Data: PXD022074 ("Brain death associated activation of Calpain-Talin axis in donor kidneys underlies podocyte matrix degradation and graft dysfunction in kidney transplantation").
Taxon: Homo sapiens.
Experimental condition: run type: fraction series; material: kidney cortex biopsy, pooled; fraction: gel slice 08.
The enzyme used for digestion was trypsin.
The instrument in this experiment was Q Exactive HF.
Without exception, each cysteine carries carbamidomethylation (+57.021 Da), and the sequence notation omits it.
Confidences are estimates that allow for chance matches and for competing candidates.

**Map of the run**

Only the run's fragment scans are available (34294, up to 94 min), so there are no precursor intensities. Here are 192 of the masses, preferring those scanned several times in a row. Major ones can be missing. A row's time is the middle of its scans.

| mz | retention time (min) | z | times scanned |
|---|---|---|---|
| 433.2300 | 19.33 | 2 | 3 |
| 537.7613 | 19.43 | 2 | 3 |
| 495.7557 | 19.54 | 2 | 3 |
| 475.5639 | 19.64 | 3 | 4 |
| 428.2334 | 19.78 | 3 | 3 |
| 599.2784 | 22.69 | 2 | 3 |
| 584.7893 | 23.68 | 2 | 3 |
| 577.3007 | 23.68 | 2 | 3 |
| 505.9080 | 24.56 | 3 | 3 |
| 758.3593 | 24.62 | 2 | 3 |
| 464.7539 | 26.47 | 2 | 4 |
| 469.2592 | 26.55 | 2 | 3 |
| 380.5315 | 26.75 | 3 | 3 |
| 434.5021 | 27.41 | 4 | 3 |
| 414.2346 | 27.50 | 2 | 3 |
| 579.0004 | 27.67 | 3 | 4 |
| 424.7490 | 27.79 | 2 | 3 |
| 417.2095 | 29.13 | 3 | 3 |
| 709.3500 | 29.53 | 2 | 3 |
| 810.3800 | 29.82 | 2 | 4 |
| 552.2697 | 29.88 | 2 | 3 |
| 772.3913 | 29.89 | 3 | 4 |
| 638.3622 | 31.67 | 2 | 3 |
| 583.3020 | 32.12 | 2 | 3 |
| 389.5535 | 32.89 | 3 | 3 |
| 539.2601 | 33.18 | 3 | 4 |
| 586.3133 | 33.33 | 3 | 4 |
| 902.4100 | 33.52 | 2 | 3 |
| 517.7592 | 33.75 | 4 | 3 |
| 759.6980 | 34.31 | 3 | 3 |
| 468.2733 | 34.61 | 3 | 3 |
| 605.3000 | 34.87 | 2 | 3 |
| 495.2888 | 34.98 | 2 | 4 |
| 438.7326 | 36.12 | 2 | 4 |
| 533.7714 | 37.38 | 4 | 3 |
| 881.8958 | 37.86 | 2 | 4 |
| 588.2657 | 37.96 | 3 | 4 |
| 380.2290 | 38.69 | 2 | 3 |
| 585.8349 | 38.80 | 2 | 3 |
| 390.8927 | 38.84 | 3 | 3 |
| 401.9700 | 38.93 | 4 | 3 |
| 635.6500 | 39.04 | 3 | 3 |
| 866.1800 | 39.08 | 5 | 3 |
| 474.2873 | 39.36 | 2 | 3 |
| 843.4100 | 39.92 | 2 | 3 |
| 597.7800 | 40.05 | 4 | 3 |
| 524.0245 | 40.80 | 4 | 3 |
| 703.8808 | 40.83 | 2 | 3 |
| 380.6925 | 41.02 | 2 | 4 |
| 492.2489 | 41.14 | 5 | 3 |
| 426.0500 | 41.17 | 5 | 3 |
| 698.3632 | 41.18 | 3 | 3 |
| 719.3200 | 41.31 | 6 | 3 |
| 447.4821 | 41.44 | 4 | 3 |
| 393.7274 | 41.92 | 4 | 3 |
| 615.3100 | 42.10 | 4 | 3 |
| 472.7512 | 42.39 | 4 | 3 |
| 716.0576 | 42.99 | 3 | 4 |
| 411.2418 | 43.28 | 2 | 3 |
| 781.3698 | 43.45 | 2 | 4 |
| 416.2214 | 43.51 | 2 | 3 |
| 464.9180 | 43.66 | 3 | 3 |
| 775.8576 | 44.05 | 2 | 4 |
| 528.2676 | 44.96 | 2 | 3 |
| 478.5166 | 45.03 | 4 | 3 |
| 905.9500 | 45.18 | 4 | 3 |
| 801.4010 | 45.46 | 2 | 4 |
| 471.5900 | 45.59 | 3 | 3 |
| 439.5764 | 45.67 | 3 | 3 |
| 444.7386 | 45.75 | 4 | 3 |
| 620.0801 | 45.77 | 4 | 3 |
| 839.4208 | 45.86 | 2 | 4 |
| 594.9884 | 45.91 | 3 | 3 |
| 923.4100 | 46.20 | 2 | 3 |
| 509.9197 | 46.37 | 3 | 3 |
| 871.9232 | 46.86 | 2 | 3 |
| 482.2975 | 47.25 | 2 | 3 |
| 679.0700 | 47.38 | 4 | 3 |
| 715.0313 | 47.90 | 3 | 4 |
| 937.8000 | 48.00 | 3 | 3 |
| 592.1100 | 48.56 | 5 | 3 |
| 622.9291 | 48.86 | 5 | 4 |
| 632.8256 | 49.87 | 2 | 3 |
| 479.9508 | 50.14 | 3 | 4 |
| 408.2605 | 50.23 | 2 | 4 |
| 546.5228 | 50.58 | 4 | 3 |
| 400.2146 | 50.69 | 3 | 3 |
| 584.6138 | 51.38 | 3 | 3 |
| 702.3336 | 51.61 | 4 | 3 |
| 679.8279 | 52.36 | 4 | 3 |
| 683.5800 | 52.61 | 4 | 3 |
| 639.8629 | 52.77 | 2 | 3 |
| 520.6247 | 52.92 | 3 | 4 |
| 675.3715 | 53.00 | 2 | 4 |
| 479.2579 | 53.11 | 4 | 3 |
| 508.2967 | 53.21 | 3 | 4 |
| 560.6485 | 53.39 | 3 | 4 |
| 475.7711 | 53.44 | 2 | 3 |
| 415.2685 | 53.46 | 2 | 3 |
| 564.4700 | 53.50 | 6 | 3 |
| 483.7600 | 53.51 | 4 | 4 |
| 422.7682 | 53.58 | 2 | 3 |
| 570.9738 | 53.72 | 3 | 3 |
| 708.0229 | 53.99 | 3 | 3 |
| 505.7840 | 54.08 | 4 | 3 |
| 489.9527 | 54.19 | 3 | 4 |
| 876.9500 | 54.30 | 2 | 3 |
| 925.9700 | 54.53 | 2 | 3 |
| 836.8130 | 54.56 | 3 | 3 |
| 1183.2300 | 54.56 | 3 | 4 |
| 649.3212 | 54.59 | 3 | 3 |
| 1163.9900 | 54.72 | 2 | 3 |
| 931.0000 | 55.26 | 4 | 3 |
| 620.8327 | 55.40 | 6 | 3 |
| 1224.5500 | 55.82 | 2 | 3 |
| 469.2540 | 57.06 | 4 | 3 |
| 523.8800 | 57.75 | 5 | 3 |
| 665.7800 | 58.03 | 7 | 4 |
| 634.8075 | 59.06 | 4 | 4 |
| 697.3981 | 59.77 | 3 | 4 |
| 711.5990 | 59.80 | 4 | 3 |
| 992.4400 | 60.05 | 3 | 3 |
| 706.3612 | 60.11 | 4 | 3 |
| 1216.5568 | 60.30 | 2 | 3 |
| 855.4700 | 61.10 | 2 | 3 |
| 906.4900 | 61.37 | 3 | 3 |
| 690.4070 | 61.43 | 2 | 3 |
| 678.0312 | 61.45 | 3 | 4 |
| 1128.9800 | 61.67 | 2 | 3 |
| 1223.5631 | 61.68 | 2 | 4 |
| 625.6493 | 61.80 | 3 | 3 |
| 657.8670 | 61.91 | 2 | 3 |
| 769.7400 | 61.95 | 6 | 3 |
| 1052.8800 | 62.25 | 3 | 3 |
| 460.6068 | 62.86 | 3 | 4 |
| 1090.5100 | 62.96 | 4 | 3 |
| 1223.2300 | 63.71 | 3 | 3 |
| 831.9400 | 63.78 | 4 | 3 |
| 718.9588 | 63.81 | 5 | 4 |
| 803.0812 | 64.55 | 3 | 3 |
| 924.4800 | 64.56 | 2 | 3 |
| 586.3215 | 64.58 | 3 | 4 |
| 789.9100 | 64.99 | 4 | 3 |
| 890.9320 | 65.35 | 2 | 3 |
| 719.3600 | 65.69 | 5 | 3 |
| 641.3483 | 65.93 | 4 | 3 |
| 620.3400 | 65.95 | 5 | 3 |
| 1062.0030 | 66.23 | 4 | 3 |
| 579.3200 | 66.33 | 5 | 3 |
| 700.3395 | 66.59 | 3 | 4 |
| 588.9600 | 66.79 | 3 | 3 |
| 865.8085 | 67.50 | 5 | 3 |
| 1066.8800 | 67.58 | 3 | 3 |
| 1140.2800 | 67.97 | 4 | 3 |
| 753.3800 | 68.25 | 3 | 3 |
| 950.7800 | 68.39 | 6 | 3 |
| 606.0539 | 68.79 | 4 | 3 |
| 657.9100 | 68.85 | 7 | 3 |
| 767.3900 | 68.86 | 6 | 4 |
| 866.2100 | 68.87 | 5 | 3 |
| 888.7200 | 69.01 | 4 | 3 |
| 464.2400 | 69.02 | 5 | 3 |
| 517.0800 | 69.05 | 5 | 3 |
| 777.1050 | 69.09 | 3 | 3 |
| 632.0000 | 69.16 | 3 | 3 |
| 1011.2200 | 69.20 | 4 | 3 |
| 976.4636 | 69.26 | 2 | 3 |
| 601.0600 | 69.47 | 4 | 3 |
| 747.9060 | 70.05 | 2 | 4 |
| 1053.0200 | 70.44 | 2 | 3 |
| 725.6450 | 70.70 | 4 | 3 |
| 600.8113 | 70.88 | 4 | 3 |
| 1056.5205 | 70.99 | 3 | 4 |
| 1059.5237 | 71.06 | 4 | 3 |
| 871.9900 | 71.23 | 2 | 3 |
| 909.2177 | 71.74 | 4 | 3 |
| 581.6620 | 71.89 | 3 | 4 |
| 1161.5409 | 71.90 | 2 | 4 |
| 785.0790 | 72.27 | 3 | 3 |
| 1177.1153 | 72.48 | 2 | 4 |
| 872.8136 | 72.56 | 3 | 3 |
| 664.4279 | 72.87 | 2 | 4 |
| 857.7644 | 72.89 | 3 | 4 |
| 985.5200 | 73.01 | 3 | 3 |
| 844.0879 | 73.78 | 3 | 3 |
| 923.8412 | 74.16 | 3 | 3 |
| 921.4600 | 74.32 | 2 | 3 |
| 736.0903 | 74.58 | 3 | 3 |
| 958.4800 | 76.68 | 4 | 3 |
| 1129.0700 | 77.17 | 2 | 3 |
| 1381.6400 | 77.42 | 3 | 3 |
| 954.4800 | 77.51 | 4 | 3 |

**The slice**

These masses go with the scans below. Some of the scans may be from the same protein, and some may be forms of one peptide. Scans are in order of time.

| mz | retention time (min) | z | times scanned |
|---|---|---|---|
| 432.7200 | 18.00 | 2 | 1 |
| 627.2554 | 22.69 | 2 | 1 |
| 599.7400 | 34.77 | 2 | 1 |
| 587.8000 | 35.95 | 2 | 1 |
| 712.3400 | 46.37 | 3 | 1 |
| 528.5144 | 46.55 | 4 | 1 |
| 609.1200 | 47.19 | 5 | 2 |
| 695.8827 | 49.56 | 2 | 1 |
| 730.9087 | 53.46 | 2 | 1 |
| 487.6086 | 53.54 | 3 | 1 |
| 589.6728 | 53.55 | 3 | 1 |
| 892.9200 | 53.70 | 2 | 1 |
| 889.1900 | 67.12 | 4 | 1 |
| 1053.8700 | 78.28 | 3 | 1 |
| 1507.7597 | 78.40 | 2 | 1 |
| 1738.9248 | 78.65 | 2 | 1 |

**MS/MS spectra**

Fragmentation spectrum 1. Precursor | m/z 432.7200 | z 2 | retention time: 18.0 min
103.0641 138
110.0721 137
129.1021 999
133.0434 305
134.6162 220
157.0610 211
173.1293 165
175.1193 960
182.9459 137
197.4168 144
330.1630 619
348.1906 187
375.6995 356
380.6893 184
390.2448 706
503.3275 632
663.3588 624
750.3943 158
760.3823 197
Match: NSCISKR
Confidence in the match: 99%
Fragment annotation: 133.0434 C(cam) immonium; 175.1193 y1+; 375.6995 y6++; 390.2448 y3+; 503.3275 y4+; 663.3588 y5+; 750.3943 y6+

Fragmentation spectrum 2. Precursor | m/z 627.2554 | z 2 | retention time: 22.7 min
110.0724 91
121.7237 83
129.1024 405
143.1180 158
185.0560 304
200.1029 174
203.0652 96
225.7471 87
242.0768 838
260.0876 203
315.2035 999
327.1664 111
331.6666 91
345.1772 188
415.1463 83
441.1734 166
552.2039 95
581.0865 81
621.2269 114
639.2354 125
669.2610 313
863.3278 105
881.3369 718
Match: DSGIPDSDHSHS
Confidence in the match: 90%
Fragment annotation: 110.0724 H immonium; 185.0560 b2-H2O+; 203.0652 b2+; 242.0768 b3-H2O+; 260.0876 b3+; 415.1463 int. PDSD; 441.1734 y8++; 552.2039 int. PDSDH; 639.2354 int. PDSDHS; 669.2610 y6+; 863.3278 y8-H2O+; 881.3369 y8+

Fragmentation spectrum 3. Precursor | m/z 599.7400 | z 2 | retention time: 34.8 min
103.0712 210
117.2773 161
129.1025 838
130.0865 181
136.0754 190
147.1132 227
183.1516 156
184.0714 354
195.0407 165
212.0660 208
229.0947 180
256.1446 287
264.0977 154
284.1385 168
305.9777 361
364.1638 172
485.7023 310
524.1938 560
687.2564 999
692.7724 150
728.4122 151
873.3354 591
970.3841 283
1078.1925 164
Match: NNPWYCGCK
Confidence in the match: 99%
Fragment annotation: 129.1025 y1-H2O+; 130.0865 y1-NH3+; 136.0754 Y immonium; 147.1132 y1+; 212.0660 b2-NH3+; 229.0947 b2+; 256.1446 int. PW-CO; 284.1385 int. PW; 364.1638 y3+; 485.7023 y7++; 524.1938 y4+; 687.2564 y5+; 873.3354 y6+; 970.3841 y7+

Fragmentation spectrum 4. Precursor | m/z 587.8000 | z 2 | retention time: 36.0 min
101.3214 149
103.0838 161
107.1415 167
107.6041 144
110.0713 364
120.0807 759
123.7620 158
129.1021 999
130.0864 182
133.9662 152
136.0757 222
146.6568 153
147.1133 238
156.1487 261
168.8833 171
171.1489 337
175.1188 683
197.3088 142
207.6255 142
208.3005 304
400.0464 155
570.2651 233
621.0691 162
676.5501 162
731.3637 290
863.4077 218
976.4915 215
Match: unidentified

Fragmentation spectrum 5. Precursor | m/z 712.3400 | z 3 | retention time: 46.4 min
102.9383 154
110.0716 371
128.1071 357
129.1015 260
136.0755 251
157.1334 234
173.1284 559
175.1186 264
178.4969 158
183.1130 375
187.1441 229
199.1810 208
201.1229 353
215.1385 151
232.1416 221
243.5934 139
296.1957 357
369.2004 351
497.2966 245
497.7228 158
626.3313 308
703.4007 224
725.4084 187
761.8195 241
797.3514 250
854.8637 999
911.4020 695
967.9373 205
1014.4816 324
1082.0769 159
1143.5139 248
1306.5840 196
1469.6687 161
Match: VTLLDASEYECEVEKHGR
Confidence in the match: 99%
Fragment annotation: 110.0716 H immonium; 136.0755 Y immonium; 173.1284 a2+; 175.1186 y1+; 183.1130 b2-H2O+; 187.1441 int. TL-CO; 201.1229 b2+; 215.1385 int. TL; 232.1416 y2+; 296.1957 b3-H2O+; 369.2004 y3+; 497.2966 y4+; 626.3313 y5+; 725.4084 y6+; 761.8195 y12++; 797.3514 y13++; 854.8637 y14++; 911.4020 y15++; 967.9373 y16++; 1014.4816 y8+; 1143.5139 y9+; 1306.5840 y10+

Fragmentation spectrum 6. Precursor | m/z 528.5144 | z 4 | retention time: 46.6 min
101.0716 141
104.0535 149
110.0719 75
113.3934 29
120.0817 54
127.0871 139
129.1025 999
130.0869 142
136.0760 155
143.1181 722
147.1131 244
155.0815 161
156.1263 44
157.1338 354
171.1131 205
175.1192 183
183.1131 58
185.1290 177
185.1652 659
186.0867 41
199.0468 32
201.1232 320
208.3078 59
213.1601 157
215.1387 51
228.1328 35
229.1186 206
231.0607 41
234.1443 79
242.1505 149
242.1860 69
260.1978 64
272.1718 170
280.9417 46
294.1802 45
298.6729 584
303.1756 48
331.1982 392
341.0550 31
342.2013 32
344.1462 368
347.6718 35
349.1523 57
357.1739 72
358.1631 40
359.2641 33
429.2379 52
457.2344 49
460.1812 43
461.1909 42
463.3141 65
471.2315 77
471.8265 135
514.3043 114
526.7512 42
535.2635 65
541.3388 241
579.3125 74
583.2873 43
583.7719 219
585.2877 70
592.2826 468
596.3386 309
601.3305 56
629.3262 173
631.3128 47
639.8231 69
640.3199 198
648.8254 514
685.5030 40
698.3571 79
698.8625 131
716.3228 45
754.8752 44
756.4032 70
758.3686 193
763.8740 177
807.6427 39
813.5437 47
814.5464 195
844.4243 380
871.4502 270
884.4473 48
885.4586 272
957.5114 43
Match: IDDLQMVLNQTEDHRQR
Confidence in the match: 99%
Fragment annotation: 101.0716 Q immonium; 104.0535 M immonium; 110.0719 H immonium; 175.1192 y1+; 201.1232 a2+; 229.1186 b2+; 298.6729 y4++; 303.1756 y2+; 344.1462 b3+; 347.6718 y5-NH3++; 357.1739 y8+++; 429.2379 a4+; 457.2344 b4+; 471.2315 y7++; 526.7512 y8-NH3++; 535.2635 y8++; 579.3125 y4-NH3+; 583.7719 y9-NH3++; 585.2877 b5+; 592.2826 y9++; 596.3386 y4+; 639.8231 y10-H2O++; 648.8254 y10++; 698.3571 y11++; 698.8625 y11++ M+1; 716.3228 b6+; 754.8752 y12-H2O++; 763.8740 y12++; 884.4473 y14++

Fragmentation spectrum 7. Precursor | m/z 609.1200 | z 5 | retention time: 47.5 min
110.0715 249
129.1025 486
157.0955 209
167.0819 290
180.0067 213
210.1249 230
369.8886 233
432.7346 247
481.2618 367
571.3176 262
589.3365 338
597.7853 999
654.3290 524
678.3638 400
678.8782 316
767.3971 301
Match: VKEVHDELEDLPSPPPPLSPPPTTSPHK picked at isotope +1
Confidence in the match: 60%
Fragment annotation: 110.0715 H immonium; 129.1025 y1-H2O+; 432.7346 y8++; 481.2618 y9++; 589.3365 int. PPPPLS; 597.7853 b10++; 654.3290 b11++; 678.3638 y13++; 767.3971 y7+

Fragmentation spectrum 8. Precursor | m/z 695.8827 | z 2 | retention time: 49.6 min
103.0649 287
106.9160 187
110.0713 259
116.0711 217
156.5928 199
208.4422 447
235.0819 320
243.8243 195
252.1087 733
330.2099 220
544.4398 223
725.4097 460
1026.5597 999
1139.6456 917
Match: NHLSTIPWGLPR
Confidence in the match: 90%
Fragment annotation: 110.0713 H immonium; 235.0819 b2-NH3+; 252.1087 b2+; 725.4097 y6+; 1026.5597 y9+; 1139.6456 y10+

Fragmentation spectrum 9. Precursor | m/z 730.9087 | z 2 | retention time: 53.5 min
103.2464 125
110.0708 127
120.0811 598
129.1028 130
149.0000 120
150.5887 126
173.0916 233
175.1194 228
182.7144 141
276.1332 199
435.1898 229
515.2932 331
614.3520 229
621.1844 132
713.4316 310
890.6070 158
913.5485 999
Match: ATFDISLVVPKDR
Confidence in the match: 99%
Fragment annotation: 120.0811 F immonium; 173.0916 b2+; 175.1194 y1+; 435.1898 b4+; 515.2932 y4+; 713.4316 y6+; 913.5485 y8+

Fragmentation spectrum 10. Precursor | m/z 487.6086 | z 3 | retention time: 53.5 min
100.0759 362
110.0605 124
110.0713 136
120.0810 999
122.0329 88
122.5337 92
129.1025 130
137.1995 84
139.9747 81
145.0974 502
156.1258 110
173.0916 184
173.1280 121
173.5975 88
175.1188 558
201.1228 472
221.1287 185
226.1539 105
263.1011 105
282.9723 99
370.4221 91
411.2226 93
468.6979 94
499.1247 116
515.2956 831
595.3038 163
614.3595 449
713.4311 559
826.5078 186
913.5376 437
The same neutral mass as scan 9, at another charge and at about the same time. The peaks in common include scan 9's b2+, y1+, y4+, y6+ and y8+.
Match: ATFDISLVVPKDR
Confidence in the match: 99%
Fragment annotation: 120.0810 F immonium; 145.0974 a2+; 173.0916 b2+; 173.1280 int. IS-CO; 175.1188 y1+; 201.1228 int. IS; 226.1539 int. PK; 263.1011 int. FD; 515.2956 y4+; 614.3595 y5+; 713.4311 y6+; 826.5078 y7+; 913.5376 y8+

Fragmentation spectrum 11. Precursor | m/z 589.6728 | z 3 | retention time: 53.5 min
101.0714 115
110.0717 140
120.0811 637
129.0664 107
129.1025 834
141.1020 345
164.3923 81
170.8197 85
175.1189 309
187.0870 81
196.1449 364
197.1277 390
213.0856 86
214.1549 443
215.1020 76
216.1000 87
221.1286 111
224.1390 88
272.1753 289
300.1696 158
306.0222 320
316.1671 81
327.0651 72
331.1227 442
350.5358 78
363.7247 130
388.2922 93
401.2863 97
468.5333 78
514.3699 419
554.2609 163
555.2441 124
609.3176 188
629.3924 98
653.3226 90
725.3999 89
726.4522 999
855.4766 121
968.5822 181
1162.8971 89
Match: QISQDVKLEPDILLR
Confidence in the match: 99%
Fragment annotation: 101.0714 a1+; 175.1189 y1+; 214.1549 a2+; 224.1390 b2-H2O+; 331.1227 int. SQD; 363.7247 y6++; 401.2863 y3+; 514.3699 y4+; 554.2609 b5-H2O+; 555.2441 b5-NH3+; 629.3924 y5+; 653.3226 b6-H2O+; 726.4522 y6+; 855.4766 y7+; 968.5822 y8+

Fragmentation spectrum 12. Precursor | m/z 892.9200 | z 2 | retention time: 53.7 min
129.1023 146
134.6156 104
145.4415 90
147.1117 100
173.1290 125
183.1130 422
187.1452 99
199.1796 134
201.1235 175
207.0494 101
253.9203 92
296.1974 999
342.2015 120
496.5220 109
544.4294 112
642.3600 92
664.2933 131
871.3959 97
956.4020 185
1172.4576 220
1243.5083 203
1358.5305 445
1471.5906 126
Against scan 5, the neutral mass is about 350.17 Da lighter. The peaks in common include that scan's b2+. Moved by the same mass: scan 5's y8+ to 664.2933 (y5+ here), y10+ to 956.4020 (y7+ here).
Match: VTLLDASEYECEVEK
Confidence in the match: 99%
Fragment annotation: 129.1023 y1-H2O+; 147.1117 y1+; 173.1290 a2+; 183.1130 b2-H2O+; 201.1235 b2+; 296.1974 b3-H2O+; 342.2015 int. LLD; 664.2933 y5+; 956.4020 y7+; 1172.4576 y9+; 1243.5083 y10+; 1358.5305 y11+

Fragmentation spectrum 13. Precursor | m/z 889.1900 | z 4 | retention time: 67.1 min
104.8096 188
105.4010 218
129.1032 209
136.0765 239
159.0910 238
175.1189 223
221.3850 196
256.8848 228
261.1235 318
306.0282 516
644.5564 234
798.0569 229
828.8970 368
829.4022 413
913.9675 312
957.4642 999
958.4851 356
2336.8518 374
Match: IPYLEELHLDDNSVSAVSIEEGAFRDSNYLR picked at isotope +2
Confidence in the match: 50%
Next best: IPYLEELHLDDN(+0.98)SVSAVSIEEGAFRDSNYLR picked at isotope +1 (confidence 10%)
The extra dalton could be deamidation or an isotope peak.
Fragment annotation under the best match: 136.0765 Y immonium; 175.1189 y1+; 828.8970 y14++; 829.4022 y14++ M+1; 913.9675 y16++; 957.4642 y17++

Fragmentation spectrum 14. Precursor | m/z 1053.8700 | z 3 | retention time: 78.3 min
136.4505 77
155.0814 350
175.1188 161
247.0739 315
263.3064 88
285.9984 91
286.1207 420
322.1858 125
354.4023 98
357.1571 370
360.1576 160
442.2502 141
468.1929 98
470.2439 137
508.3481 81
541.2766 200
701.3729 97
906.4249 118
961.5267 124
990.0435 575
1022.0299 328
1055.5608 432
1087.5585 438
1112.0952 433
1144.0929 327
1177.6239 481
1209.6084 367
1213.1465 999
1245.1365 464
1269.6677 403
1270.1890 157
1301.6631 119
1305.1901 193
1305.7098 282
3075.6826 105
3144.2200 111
Match: EAPGMALAMLMGSLNVTPLGM(+15.99)LSRPVCGIR picked at isotope +1
Confidence in the match: 75%
Next best: EAPGMALAMLMGSLNVTP(+15.99)LGMLSRPVCGIR picked at isotope +1 (confidence 10%)
The fragments leave the site open.
Fragment annotation under the best match: 175.1188 y1+; 286.1207 int. PGM; 357.1571 int. PVC; 468.1929 b5-H2O+; 541.2766 int. PGMALA; 701.3729 y6+; 1022.0299 y19++; 1055.5608 y20-CH4SO++; 1087.5585 y20++; 1112.0952 y21-CH4SO++; 1144.0929 y21++; 1177.6239 y22-CH4SO++; 1209.6084 y22++; 1245.1365 y23++; 1269.6677 y24-CH4SO++; 1301.6631 y24++

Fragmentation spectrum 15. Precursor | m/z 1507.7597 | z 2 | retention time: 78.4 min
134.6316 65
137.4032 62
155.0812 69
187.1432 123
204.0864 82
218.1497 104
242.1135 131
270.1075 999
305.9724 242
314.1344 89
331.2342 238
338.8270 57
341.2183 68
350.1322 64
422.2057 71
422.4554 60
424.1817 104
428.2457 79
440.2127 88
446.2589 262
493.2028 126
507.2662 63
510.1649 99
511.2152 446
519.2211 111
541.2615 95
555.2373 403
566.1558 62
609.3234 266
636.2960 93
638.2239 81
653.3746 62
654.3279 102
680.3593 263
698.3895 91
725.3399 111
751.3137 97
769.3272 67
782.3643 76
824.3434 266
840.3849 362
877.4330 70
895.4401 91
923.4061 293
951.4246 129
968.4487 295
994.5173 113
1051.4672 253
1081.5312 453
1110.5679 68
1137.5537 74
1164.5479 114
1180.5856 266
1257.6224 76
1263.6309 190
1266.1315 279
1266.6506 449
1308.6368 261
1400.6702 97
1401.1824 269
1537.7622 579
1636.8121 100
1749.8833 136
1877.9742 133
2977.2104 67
Match: TLPGDPGSPTDVQLVTQQVIQCAYDIAK
Confidence in the match: 98%
Fragment annotation: 155.0812 int. PG; 187.1432 a2+; 218.1497 y2+; 242.1135 int. PGS; 270.1075 int. PGD; 314.1344 int. PTD; 331.2342 y3+; 341.2183 int. VQL; 350.1322 int. AYD; 424.1817 int. PGDPG; 428.2457 y4-H2O+; 440.2127 int. PGSPT; 446.2589 y4+; 510.1649 int. CAYD; 511.2152 int. PGDPGS; 541.2615 int. PTDVQ; 555.2373 int. PGSPTD; 609.3234 y5+; 680.3593 y6+; 725.3399 b8+; 840.3849 y7+; 951.4246 y8-NH3+; 968.4487 y8+; 1081.5312 y9+; 1137.5537 b12+; 1180.5856 y10+; 1257.6224 y23-NH3++; 1266.1315 y23++; 1308.6368 y11+; 1400.6702 y26++; 1401.1824 y26++ M+1; 1537.7622 y13+; 1636.8121 y14+; 1877.9742 y16+

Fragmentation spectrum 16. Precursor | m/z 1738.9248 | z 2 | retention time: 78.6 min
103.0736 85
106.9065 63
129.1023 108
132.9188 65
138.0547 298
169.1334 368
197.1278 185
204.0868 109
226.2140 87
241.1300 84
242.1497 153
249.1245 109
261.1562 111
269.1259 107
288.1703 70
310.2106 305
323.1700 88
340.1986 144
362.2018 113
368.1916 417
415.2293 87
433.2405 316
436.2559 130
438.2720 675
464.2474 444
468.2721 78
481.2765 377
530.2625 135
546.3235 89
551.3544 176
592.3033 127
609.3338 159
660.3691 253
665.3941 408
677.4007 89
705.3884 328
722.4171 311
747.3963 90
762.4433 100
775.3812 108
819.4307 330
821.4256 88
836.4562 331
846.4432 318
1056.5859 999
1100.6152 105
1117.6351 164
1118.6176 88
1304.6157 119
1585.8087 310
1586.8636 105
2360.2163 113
Match: GNPVLQLNPALPGVFGGPYPFGIDPIWNIATNK
Confidence in the match: 90%
Fragment annotation: 129.1023 y1-H2O+; 169.1334 int. PV-CO; 197.1278 int. PV; 241.1300 a3+; 242.1497 int. LQ; 261.1562 y2+; 269.1259 b3+; 310.2106 int. PVL; 340.1986 a4+; 362.2018 y3+; 368.1916 b4+; 415.2293 y4-H2O+; 433.2405 y4+; 436.2559 int. PALPG; 438.2720 int. PVLQ; 464.2474 b5-NH3+; 481.2765 b5+; 530.2625 int. PFGID; 546.3235 y5+; 551.3544 int. PVLQL; 592.3033 b6-NH3+; 609.3338 b6+; 660.3691 y6+; 665.3941 int. PVLQLN; 705.3884 b7-NH3+; 722.4171 b7+; 819.4307 b8-NH3+; 836.4562 b8+; 846.4432 y7+; 1056.5859 y9+; 1100.6152 b11-NH3+; 1117.6351 b11+; 1585.8087 y14+; 2360.2163 y22+

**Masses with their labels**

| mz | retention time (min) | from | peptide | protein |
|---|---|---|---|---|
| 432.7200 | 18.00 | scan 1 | NSCISKR | CD93 |
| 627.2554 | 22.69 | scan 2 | DSGIPDSDHSHS | FLRT3 |
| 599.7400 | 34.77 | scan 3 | NNPWYCGCK | FLRT3 |
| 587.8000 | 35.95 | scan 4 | unknown | - |
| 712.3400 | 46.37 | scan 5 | VTLLDASEYECEVEKHGR | EPB41L1 |
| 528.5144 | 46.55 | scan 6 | IDDLQMVLNQTEDHRQR | ATP6V0A1 |
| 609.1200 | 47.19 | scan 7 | VKEVHDELEDLPSPPPPLSPPPTTSPHK picked at isotope +1 (uncertain) | GPHN, if the peptide is right |
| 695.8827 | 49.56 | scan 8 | NHLSTIPWGLPR | FLRT3 |
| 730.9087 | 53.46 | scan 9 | ATFDISLVVPKDR | NPEPPS (or a close relative) |
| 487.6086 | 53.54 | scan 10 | ATFDISLVVPKDR | NPEPPS (or a close relative) |
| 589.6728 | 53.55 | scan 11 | QISQDVKLEPDILLR | AMPD2 |
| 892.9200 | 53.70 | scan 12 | VTLLDASEYECEVEK | EPB41L1 |
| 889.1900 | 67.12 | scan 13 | IPYLEELHLDDNSVSAVSIEEGAFRDSNYLR picked at isotope +2 (uncertain) | FLRT3, if the peptide is right |
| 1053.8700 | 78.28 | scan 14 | EAPGMALAMLMGSLNVTPLGM(+15.99)LSRPVCGIR picked at isotope +1 (site uncertain) | GPHN |
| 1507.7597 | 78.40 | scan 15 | TLPGDPGSPTDVQLVTQQVIQCAYDIAK | GIT2 |
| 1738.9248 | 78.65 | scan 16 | GNPVLQLNPALPGVFGGPYPFGIDPIWNIATNK | ATP6V0A1 |

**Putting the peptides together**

- Scans 2, 3 and 8: 3 peptides of Leucine-rich repeat transmembrane protein FLRT3 (FLRT3, Q9NZU0). These scans cover residues 164-175, 304-312 and 638-649 of its 649 residues. Scan 13 may belong here too.
- Scans 5 and 12: 2 peptides of Band 4.1-like protein 1 (EPB41L1, Q9H4G0). These scans cover residues 101-118 of its 881 residues.
- Scans 6 and 16: 2 peptides of V-type proton ATPase 116 kDa subunit a 1 (ATP6V0A1, Q93050). These scans cover residues 265-281 and 496-528 of its 837 residues.